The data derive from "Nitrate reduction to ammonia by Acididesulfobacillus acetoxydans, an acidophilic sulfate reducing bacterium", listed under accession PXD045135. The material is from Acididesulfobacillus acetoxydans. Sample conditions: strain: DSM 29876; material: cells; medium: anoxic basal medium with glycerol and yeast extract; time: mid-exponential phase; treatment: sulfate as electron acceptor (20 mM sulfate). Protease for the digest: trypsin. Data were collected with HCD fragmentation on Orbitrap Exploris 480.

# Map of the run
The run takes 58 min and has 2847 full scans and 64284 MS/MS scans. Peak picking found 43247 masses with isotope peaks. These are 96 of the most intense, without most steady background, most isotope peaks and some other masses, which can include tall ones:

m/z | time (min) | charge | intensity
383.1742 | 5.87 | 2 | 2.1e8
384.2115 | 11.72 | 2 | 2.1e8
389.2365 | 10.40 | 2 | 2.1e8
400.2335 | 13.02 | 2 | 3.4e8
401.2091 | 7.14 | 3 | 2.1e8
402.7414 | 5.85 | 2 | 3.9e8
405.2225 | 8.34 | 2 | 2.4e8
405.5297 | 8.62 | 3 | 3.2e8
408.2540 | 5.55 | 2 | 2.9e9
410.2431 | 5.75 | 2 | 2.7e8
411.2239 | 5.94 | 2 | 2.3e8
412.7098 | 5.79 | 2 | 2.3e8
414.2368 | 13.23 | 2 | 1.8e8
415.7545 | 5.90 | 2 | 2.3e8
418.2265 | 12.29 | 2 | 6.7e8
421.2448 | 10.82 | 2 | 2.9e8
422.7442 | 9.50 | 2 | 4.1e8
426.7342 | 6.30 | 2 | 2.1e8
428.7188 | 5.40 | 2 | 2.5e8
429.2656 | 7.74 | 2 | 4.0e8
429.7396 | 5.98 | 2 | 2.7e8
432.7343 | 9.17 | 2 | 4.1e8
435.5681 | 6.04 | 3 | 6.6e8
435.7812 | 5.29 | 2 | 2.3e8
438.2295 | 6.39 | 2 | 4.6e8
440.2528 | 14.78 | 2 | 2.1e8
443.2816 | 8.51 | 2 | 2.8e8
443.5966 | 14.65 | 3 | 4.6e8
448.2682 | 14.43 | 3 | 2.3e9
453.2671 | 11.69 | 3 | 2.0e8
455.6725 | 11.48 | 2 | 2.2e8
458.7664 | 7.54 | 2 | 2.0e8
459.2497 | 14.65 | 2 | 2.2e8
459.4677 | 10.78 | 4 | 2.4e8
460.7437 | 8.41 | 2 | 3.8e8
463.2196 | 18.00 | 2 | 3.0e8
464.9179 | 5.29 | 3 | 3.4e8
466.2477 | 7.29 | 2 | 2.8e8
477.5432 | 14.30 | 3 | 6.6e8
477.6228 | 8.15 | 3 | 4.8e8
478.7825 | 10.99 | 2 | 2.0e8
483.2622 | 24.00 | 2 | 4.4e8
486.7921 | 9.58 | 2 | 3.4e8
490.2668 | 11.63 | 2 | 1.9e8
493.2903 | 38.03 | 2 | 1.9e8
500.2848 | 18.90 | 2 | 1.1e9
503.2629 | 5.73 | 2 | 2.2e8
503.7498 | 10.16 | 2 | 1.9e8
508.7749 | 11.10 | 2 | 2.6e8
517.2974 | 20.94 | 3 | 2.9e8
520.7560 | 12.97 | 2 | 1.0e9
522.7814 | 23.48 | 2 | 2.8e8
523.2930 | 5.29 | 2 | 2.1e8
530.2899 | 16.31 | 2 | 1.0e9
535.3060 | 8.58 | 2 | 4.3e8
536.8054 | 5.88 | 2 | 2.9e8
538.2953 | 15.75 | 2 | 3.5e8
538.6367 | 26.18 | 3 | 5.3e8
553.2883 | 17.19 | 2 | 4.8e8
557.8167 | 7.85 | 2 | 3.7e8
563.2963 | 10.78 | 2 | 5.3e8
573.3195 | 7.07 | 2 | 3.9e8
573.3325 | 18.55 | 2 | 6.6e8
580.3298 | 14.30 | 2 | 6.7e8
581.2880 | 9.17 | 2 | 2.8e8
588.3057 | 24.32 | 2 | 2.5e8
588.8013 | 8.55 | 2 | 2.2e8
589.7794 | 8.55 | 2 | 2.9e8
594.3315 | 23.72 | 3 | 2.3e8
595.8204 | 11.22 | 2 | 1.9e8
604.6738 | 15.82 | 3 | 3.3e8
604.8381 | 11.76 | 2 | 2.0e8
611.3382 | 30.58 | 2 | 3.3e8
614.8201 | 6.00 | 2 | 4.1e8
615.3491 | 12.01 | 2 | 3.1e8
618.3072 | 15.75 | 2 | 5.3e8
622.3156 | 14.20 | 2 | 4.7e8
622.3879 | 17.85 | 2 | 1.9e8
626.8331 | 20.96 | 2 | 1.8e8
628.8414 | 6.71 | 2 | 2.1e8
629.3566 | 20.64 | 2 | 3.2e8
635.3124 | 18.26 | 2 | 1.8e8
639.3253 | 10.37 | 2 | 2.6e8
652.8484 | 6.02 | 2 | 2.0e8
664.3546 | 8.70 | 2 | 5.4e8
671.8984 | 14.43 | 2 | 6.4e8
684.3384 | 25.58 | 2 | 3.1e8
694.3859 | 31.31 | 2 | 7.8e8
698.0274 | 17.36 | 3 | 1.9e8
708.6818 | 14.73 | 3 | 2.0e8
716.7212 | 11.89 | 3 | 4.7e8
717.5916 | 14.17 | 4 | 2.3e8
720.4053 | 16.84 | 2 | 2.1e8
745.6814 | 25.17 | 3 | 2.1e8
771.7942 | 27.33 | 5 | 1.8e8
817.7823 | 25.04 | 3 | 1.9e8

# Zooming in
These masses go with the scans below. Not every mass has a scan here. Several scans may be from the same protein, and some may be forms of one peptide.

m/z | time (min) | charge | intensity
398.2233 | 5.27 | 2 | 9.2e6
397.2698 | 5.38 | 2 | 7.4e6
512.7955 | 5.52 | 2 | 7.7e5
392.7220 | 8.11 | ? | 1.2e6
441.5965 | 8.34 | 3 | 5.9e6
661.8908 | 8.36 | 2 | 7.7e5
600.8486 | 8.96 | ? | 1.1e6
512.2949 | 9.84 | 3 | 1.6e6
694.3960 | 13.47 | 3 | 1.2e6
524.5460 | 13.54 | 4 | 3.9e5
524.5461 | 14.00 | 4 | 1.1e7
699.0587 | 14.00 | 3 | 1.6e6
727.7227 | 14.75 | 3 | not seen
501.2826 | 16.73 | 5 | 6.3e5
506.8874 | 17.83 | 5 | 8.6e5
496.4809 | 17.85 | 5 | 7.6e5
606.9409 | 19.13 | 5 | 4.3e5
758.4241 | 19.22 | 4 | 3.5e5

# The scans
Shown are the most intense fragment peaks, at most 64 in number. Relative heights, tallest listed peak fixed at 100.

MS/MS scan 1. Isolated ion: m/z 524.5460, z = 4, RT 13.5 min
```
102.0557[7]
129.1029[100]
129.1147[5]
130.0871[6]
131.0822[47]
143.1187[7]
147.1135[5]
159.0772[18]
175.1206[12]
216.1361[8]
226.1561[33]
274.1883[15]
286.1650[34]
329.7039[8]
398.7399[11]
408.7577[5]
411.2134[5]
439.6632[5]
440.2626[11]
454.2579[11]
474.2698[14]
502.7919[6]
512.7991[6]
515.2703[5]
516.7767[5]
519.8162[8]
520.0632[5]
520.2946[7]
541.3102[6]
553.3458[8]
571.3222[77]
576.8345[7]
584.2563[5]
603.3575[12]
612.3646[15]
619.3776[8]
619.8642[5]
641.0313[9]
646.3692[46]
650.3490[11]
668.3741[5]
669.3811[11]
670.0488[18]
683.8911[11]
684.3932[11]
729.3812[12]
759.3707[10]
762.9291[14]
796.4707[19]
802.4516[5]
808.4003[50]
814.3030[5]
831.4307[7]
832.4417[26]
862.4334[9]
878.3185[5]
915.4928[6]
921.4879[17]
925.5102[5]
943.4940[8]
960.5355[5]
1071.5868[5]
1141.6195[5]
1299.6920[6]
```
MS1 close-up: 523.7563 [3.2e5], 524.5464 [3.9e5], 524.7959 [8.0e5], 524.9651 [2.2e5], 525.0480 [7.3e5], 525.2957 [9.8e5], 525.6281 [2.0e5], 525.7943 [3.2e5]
First choice: SAEVRESIAKVEPKPAEVR, very high
Interpreted peaks: 175.1206 -> y1, 274.1883 -> y2, 474.2698 -> y4, 571.3222 -> y5, 286.1650 -> y5 2+, 796.4707 -> y7, 398.7399 -> y7 2+, 925.5102 -> y8, 512.7991 -> y9 2+, 576.8345 -> y10 2+, 612.3646 -> y11 2+, 603.3575 -> y16 3+, 646.3692 -> y17 3+, 670.0488 -> y18 3+, 502.7919 -> y18 4+, 159.0772 -> b2, 759.3707 -> b7, 943.4940 -> b9, 1071.5868 -> b10, 1299.6920 -> b12, 650.3490 -> b12 2+, 762.9291 -> b14 2+, 541.3102 -> b15 3+, 641.0313 -> b18 3+, 454.2579 -> y8-H2O 2+, 960.5355 -> y17-NH3 2+, 802.4516 -> b15-H2O 2+, 131.0822 -> a2, 915.4928 -> a9, 520.2946 -> p-NH3 4+, 226.1561 -> internal-PK, 102.0557 -> immonium E, 129.1147 -> immonium R

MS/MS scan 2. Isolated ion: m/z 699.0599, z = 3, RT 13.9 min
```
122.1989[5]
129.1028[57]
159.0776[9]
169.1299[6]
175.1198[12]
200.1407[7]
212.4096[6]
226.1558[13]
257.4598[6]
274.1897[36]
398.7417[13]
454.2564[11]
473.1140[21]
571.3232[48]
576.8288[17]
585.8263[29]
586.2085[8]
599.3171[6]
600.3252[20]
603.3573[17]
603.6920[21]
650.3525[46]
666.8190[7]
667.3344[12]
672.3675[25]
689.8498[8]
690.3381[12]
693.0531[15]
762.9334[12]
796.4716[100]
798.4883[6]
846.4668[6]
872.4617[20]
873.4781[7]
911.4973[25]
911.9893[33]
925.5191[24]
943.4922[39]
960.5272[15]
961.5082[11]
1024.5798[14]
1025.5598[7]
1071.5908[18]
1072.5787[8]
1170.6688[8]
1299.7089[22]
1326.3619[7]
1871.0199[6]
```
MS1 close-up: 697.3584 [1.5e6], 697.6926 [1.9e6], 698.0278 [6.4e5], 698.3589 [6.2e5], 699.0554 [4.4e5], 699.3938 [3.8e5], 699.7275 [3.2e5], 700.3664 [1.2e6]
The same neutral mass as scan 1, in a different charge state and at about the same time. Shared peaks include that scan's b12 2+, b14 2+, y1, y2, y5, y7, y7 2+ and y8.
First choice: SAEVRESIAKVEPKPAEVR, very high
Interpreted peaks: 175.1198 -> y1, 274.1897 -> y2, 571.3232 -> y5, 796.4716 -> y7, 398.7417 -> y7 2+, 925.5191 -> y8, 1024.5798 -> y9, 159.0776 -> b2, 872.4617 -> b8, 943.4922 -> b9, 1071.5908 -> b10, 1170.6688 -> b11, 585.8263 -> b11 2+, 1299.7089 -> b12, 650.3525 -> b12 2+, 762.9334 -> b14 2+, 911.4973 -> b17 2+, 454.2564 -> y8-H2O 2+, 603.3573 -> y11-H2O 2+, 960.5272 -> y17-NH3 2+, 576.8288 -> b11-H2O 2+, 693.0531 -> p-H2O 3+, 200.1407 -> internal-AK, 226.1558 -> internal-PK

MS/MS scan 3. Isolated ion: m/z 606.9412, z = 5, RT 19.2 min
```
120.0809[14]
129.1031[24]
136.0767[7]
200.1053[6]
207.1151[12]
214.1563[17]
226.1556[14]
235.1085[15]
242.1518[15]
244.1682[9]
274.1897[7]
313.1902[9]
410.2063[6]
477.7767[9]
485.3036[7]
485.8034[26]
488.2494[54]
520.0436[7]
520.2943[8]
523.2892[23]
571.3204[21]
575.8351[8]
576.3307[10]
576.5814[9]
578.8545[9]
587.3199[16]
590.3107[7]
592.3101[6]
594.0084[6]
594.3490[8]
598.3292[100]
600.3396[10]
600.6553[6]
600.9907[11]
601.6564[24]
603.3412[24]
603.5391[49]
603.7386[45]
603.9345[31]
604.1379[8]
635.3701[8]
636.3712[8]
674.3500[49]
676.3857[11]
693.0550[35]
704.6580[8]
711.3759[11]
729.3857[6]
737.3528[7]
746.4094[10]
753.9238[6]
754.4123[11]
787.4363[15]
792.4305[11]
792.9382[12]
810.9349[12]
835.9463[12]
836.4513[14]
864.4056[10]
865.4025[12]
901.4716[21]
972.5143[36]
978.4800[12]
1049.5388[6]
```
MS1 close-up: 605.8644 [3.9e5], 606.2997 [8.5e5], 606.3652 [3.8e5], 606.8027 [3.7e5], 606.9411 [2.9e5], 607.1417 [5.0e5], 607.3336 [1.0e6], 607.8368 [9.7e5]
First choice: ESIAKAEPKPAEVRESIAKAEPKPAEVR, high
Interpreted peaks: 274.1897 -> y2, 571.3204 -> y5, 594.0084 -> y16 3+, 693.0550 -> y19 3+, 600.3396 -> b6, 729.3857 -> b7, 477.7767 -> b9 2+, 753.9238 -> b14 2+, 754.4123 -> y14-NH3 2+, 711.3759 -> b7-H2O, 603.3412 -> p-H2O 5+, 603.5391 -> p-NH3 5+, 603.7386 -> p-NH3 5+ isotope, 603.9345 -> p-NH3 5+ 2nd isotope, 604.1379 -> p-NH3 5+ 3rd isotope
Likely also present: QLANLSVPESR (2+), giving 242.1518 -> b2, 313.1902 -> b3, 488.2494 -> y4, 587.3199 -> y5, 674.3500 -> y6, 787.4363 -> y7, 972.5143 -> y9

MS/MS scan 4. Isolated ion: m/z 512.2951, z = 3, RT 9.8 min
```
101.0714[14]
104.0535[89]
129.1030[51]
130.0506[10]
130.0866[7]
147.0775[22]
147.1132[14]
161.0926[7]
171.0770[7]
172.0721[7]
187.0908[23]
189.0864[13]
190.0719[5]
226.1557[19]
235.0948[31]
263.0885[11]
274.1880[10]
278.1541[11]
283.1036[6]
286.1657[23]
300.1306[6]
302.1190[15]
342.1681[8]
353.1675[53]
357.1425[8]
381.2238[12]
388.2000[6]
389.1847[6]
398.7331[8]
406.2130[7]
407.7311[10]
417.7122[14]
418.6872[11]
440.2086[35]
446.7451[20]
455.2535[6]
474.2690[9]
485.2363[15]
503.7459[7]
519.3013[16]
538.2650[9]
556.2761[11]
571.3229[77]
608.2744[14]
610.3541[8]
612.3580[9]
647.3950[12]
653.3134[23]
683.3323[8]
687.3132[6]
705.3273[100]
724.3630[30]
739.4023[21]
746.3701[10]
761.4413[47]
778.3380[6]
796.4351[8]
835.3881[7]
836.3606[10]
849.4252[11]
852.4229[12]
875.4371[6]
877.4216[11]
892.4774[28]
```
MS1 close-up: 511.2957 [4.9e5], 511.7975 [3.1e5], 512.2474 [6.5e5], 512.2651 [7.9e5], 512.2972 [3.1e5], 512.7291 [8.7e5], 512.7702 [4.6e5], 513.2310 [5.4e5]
First choice: ES[-18.0106]IAKVEPKPAEVR, very low; else E[-18.0106]SIAKVEPKPAEVR, very low
Too few site-determining ions to place the modification firmly.
Interpreted peaks (first sequence): 274.1880 -> y2, 474.2690 -> y4, 571.3229 -> y5, 286.1657 -> y5 2+, 398.7331 -> y7 2+, 612.3580 -> y11 2+, 610.3541 -> b6, 739.4023 -> b7, 171.0770 -> a2

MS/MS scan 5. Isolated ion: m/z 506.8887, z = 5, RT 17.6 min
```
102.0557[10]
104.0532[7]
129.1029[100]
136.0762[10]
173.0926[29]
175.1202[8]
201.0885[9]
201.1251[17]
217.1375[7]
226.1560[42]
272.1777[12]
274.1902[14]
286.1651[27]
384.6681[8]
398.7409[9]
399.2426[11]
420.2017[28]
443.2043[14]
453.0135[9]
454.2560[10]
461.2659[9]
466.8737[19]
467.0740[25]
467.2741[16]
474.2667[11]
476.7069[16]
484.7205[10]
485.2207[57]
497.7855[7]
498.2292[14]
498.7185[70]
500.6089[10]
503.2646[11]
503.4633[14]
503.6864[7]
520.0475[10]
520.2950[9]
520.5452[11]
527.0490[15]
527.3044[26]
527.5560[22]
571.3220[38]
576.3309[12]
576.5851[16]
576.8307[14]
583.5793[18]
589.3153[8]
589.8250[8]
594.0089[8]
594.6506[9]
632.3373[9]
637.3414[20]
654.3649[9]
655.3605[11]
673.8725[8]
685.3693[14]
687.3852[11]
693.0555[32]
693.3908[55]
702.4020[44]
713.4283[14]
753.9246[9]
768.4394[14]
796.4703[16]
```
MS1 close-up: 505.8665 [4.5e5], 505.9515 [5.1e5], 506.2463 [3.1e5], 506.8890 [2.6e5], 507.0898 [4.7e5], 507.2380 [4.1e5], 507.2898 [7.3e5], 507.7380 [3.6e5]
First choice: AEPKPAEVRESIAKVEPKPAEVR, high
Interpreted peaks: 175.1202 -> y1, 274.1902 -> y2, 474.2667 -> y4, 571.3220 -> y5, 286.1651 -> y5 2+, 796.4703 -> y7, 398.7409 -> y7 2+, 702.4020 -> y19 3+, 466.8737 -> y21 5+, 201.0885 -> b2, 654.3649 -> b12 2+, 753.9246 -> b14 2+, 454.2560 -> y8-H2O 2+, 768.4394 -> y14-NH3 2+, 173.0926 -> a2, 102.0557 -> immonium E, 467.0740 -> y21 5+ isotope, 467.2741 -> y21 5+ 2nd isotope

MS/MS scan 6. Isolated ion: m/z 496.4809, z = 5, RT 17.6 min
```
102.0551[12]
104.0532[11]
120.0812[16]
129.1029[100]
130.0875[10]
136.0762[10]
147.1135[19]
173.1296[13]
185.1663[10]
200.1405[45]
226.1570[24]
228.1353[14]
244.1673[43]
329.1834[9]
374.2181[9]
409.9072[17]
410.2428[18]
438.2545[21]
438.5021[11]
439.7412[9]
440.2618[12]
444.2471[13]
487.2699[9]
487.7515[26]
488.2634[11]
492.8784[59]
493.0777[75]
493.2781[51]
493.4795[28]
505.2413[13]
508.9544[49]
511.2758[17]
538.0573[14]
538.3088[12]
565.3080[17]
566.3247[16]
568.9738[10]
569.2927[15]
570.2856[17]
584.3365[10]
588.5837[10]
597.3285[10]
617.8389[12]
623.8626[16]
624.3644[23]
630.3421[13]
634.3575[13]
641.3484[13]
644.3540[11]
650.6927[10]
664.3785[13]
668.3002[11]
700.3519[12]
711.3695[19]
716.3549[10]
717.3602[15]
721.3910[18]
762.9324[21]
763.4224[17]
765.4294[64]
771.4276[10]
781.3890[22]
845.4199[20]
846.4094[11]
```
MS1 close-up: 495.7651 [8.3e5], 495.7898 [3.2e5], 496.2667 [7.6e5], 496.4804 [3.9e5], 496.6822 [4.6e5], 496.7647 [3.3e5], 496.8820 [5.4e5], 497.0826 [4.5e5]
First choice: ESIAKAEPKPAEVRESIAKAEPK, high
Interpreted peaks: 147.1135 -> y1, 244.1673 -> y2, 444.2471 -> y4, 409.9072 -> y11 3+, 762.9324 -> y14 2+, 508.9544 -> y14 3+, 650.6927 -> y18 3+, 129.1029 -> y1-H2O, 130.0875 -> y1-NH3, 226.1570 -> y2-H2O, 711.3695 -> b7-H2O, 102.0551 -> a1, 492.8784 -> p-H2O 5+, 493.0777 -> p-NH3 5+, 329.1834 -> internal-KAE, 410.2428 -> y11 3+ isotope, 493.2781 -> p-NH3 5+ isotope, 493.4795 -> p-NH3 5+ 2nd isotope

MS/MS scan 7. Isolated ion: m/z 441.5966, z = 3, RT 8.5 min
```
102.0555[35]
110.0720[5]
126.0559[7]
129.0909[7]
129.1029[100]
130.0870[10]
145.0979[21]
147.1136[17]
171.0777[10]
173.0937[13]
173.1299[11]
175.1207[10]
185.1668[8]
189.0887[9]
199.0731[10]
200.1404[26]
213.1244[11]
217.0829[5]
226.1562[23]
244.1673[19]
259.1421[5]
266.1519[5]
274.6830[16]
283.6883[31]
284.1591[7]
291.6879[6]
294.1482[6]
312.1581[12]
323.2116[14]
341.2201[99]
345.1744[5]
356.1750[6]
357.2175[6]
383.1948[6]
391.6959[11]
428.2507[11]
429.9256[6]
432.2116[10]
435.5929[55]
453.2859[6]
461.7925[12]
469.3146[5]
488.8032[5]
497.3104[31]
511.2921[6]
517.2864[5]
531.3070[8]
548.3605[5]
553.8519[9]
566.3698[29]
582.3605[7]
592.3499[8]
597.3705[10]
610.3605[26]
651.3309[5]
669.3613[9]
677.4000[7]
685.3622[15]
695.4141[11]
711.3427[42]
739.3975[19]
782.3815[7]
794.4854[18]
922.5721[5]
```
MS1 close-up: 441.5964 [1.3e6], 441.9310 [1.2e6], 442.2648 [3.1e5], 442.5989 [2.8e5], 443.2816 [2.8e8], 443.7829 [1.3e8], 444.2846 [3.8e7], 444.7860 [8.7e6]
First choice: ESIAKVEPKPPK, very high
Interpreted peaks: 147.1136 -> y1, 244.1673 -> y2, 341.2201 -> y3, 469.3146 -> y4, 566.3698 -> y5, 283.6883 -> y5 2+, 695.4141 -> y6, 794.4854 -> y7, 922.5721 -> y8, 461.7925 -> y8 2+, 497.3104 -> y9 2+, 553.8519 -> y10 2+, 597.3705 -> y11 2+, 217.0829 -> b2, 129.1029 -> y1-H2O, 130.0870 -> y1-NH3, 226.1562 -> y2-H2O, 323.2116 -> y3-H2O, 677.4000 -> y6-H2O, 199.0731 -> b2-H2O, 312.1581 -> b3-H2O, 383.1948 -> b4-H2O, 511.2921 -> b5-H2O, 610.3605 -> b6-H2O, 739.3975 -> b7-H2O, 531.3070 -> b10-H2O 2+, 102.0555 -> a1, 189.0887 -> a2, 435.5929 -> p-H2O 3+, 200.1404 -> internal-AK, 357.2175 -> internal-KVE, 428.2507 -> internal-AKVE

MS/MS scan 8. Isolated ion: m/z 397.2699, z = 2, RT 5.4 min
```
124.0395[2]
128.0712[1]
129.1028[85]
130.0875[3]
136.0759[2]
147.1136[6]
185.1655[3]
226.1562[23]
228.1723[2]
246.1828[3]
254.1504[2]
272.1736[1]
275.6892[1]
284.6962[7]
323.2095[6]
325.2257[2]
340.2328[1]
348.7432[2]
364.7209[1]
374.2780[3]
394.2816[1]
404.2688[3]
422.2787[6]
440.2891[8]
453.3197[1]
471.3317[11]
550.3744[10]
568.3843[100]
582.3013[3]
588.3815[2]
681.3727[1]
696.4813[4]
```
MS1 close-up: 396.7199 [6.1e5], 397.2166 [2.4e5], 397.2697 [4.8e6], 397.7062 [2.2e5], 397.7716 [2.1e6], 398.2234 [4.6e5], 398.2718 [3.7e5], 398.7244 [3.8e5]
First choice: PKPPKVK, very high
Interpreted peaks: 147.1136 -> y1, 246.1828 -> y2, 374.2780 -> y3, 471.3317 -> y4, 568.3843 -> y5, 284.6962 -> y5 2+, 696.4813 -> y6, 348.7432 -> y6 2+, 226.1562 -> b2, 323.2095 -> b3, 129.1028 -> y1-H2O, 130.0875 -> y1-NH3, 228.1723 -> y2-H2O, 453.3197 -> y4-H2O, 340.2328 -> y6-NH3 2+, 325.2257 -> internal-PKV, 422.2787 -> internal-PPKV

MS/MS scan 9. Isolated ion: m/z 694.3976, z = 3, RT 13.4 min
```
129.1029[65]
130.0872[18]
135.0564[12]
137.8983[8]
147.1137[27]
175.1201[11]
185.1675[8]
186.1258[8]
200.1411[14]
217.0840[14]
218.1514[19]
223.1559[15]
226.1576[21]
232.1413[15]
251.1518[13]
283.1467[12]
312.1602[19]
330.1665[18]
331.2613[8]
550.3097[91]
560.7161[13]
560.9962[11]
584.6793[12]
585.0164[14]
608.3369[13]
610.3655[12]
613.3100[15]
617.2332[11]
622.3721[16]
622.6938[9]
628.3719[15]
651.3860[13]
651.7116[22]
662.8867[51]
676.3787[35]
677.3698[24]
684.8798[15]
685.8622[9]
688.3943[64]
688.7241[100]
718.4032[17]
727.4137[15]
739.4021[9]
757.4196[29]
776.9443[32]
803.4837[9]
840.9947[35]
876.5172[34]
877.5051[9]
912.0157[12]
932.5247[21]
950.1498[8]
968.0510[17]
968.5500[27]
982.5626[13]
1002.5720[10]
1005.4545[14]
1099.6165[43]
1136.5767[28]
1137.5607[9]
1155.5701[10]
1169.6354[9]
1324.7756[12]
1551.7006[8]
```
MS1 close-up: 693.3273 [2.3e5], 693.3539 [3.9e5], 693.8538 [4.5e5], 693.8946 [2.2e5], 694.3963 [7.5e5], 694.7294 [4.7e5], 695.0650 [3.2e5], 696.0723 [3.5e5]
First choice: ESIAKVEPKPAEVRESIAK, very high
Interpreted peaks: 147.1137 -> y1, 218.1514 -> y2, 1002.5720 -> y9, 1099.6165 -> y10, 550.3097 -> y10 2+, 1324.7756 -> y12, 662.8867 -> y12 2+, 727.4137 -> y13 2+, 776.9443 -> y14 2+, 840.9947 -> y15 2+, 876.5172 -> y16 2+, 584.6793 -> y16 3+, 622.3721 -> y17 3+, 651.3860 -> y18 3+, 217.0840 -> b2, 330.1665 -> b3, 628.3719 -> b6, 757.4196 -> b7, 982.5626 -> b9, 932.5247 -> b17 2+, 129.1029 -> y1-H2O, 130.0872 -> y1-NH3, 200.1411 -> y2-H2O, 718.4032 -> y13-H2O 2+, 968.0510 -> y18-NH3 2+, 312.1602 -> b3-H2O, 610.3655 -> b6-H2O, 739.4021 -> b7-H2O, 688.3943 -> p-H2O 3+, 688.7241 -> p-NH3 3+, 226.1576 -> internal-PK, 585.0164 -> y16 3+ isotope, 968.5500 -> y18-NH3 2+ isotope

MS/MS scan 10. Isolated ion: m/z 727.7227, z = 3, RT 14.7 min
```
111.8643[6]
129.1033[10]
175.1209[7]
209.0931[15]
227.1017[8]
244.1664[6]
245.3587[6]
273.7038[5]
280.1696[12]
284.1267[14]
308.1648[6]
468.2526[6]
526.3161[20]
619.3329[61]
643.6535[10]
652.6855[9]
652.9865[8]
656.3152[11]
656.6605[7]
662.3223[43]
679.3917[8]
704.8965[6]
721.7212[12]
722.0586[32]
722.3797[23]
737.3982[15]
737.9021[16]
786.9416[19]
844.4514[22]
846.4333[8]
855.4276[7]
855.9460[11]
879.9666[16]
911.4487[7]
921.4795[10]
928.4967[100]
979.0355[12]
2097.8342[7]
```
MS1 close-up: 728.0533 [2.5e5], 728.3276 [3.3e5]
First choice: EPVPADVGREPLSTEKETVK, high
Interpreted peaks: 737.3982 -> y13 2+, 786.9416 -> y14 2+, 844.4514 -> y15 2+, 879.9666 -> y16 2+, 928.4967 -> y17 2+, 619.3329 -> y17 3+, 227.1017 -> b2, 921.4795 -> b9, 129.1033 -> y1-H2O, 209.0931 -> b2-H2O, 308.1648 -> b3-H2O, 721.7212 -> p-H2O 3+, 284.1267 -> internal-PAD, 737.9021 -> y13 2+ isotope

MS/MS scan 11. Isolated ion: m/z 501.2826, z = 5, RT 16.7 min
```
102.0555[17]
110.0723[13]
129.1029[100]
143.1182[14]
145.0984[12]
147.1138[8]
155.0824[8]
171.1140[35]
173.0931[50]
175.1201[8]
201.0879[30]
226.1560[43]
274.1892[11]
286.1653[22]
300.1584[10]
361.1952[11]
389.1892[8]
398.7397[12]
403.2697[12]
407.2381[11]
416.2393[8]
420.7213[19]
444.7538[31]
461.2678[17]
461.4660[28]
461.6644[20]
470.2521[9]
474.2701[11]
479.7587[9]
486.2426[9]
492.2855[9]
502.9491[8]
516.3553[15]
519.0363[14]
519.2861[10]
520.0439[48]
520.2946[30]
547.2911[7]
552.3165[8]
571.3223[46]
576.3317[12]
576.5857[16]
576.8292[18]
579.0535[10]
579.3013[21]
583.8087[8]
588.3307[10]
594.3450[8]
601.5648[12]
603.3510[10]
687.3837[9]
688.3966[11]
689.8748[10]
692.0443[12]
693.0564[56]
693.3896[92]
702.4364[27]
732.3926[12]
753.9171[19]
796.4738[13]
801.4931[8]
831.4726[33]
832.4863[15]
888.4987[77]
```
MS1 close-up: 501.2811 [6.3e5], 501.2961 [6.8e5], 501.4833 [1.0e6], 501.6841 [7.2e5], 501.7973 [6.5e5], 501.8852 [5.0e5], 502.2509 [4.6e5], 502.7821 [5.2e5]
Relative to scan 3, this peptide measures about 528.29 Da lighter. Recurring here: that scan's y2, y5 and y19 3+. Shifted by that mass: that scan's b7 to 201.0879 (b2 here).
First choice: AEPKPAEVRESIAKAEPKPAEVR, high
Interpreted peaks: 175.1201 -> y1, 274.1892 -> y2, 474.2701 -> y4, 571.3223 -> y5, 286.1653 -> y5 2+, 796.4738 -> y7, 398.7397 -> y7 2+, 693.0564 -> y19 3+, 461.2678 -> y21 5+, 201.0879 -> b2, 689.8748 -> b13 2+, 753.9171 -> b14 2+, 502.9491 -> b14 3+, 173.0931 -> a2, 300.1584 -> internal-AEV, 102.0555 -> immonium E, 461.4660 -> y21 5+ isotope, 461.6644 -> y21 5+ 2nd isotope, 693.3896 -> y19 3+ isotope

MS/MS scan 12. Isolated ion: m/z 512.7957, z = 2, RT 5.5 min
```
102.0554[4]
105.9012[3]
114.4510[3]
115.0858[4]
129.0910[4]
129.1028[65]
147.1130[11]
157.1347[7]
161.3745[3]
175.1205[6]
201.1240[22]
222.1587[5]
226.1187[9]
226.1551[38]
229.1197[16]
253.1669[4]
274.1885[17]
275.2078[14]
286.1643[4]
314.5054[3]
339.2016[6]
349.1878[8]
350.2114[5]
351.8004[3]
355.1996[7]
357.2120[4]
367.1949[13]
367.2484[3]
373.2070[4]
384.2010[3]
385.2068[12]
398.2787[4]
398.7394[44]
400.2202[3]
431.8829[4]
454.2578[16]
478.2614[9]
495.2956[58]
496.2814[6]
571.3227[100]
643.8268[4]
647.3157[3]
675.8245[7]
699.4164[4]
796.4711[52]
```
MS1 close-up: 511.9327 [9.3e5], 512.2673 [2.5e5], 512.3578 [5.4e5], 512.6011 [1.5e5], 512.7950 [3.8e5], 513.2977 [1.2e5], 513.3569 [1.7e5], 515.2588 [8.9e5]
Relative to scan 1, this peptide measures about 1070.58 Da lighter. Recurring here: scan 1's y1, y2, y5, y5 2+, y7 and y7 2+. Shifted by that mass: that scan's b12 to 229.1197 (b2 here).
First choice: VEPKPAEVR, very high
Interpreted peaks: 175.1205 -> y1, 274.1885 -> y2, 571.3227 -> y5, 286.1643 -> y5 2+, 699.4164 -> y6, 350.2114 -> y6 2+, 796.4711 -> y7, 398.7394 -> y7 2+, 229.1197 -> b2, 367.1949 -> b7-H2O 2+, 201.1240 -> a2, 226.1551 -> internal-PK, 355.1996 -> internal-EPK, 102.0554 -> immonium E

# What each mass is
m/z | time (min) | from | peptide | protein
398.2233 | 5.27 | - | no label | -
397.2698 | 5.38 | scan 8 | PKPPKVK | Beta-defensin antibiotic antimicrobial defensin beta signal defensin bd-32 defb-32 (A0A8S0W8J0)
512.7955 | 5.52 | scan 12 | VEPKPAEVR | Beta-defensin antibiotic antimicrobial defensin beta signal defensin bd-32 defb-32 (A0A8S0W8J0)
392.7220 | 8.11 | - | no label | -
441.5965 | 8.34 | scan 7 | ESIAKVEPKPPK | Beta-defensin antibiotic antimicrobial defensin beta signal defensin bd-32 defb-32 (A0A8S0W8J0)
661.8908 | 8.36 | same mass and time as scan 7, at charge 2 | ESIAKVEPKPPK | Beta-defensin antibiotic antimicrobial defensin beta signal defensin bd-32 defb-32 (A0A8S0W8J0)
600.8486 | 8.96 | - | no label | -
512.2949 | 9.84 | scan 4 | ES[-18.0106]IAKVEPKPAEVR (only a guess) | Beta-defensin antibiotic antimicrobial defensin beta signal defensin bd-32 defb-32 (A0A8S0W8J0), if the peptide is right
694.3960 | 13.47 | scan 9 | ESIAKVEPKPAEVRESIAK | Beta-defensin antibiotic antimicrobial defensin beta signal defensin bd-32 defb-32 (A0A8S0W8J0)
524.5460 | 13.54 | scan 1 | SAEVRESIAKVEPKPAEVR | Beta-defensin antibiotic antimicrobial defensin beta signal defensin bd-32 defb-32 (A0A8S0W8J0)
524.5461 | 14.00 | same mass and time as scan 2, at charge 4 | SAEVRESIAKVEPKPAEVR | Beta-defensin antibiotic antimicrobial defensin beta signal defensin bd-32 defb-32 (A0A8S0W8J0)
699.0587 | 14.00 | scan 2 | SAEVRESIAKVEPKPAEVR | Beta-defensin antibiotic antimicrobial defensin beta signal defensin bd-32 defb-32 (A0A8S0W8J0)
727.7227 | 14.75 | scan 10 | EPVPADVGREPLSTEKETVK | Beta-defensin antibiotic antimicrobial defensin beta signal defensin bd-32 defb-32 (A0A8S0W8J0)
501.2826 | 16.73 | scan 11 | AEPKPAEVRESIAKAEPKPAEVR | Beta-defensin antibiotic antimicrobial defensin beta signal defensin bd-32 defb-32 (A0A8S0W8J0)
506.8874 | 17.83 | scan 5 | AEPKPAEVRESIAKVEPKPAEVR | Beta-defensin antibiotic antimicrobial defensin beta signal defensin bd-32 defb-32 (A0A8S0W8J0)
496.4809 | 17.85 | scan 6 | ESIAKAEPKPAEVRESIAKAEPK | Beta-defensin antibiotic antimicrobial defensin beta signal defensin bd-32 defb-32 (A0A8S0W8J0)
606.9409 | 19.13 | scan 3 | ESIAKAEPKPAEVRESIAKAEPKPAEVR | Beta-defensin antibiotic antimicrobial defensin beta signal defensin bd-32 defb-32 (A0A8S0W8J0)
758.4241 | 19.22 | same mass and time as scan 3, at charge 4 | ESIAKAEPKPAEVRESIAKAEPKPAEVR | Beta-defensin antibiotic antimicrobial defensin beta signal defensin bd-32 defb-32 (A0A8S0W8J0)

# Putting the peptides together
- Scans 1, 2, 3, 5, 6, 7, 8, 9, 10, 11 and 12: 10 peptides of Beta-defensin antibiotic antimicrobial defensin beta signal defensin bd-32 defb-32 (DEACI_2519, A0A8S0W8J0). These scans cover residues 306-380, 437-450 and 505-524 of its 630 residues. Scan 4 may belong here too.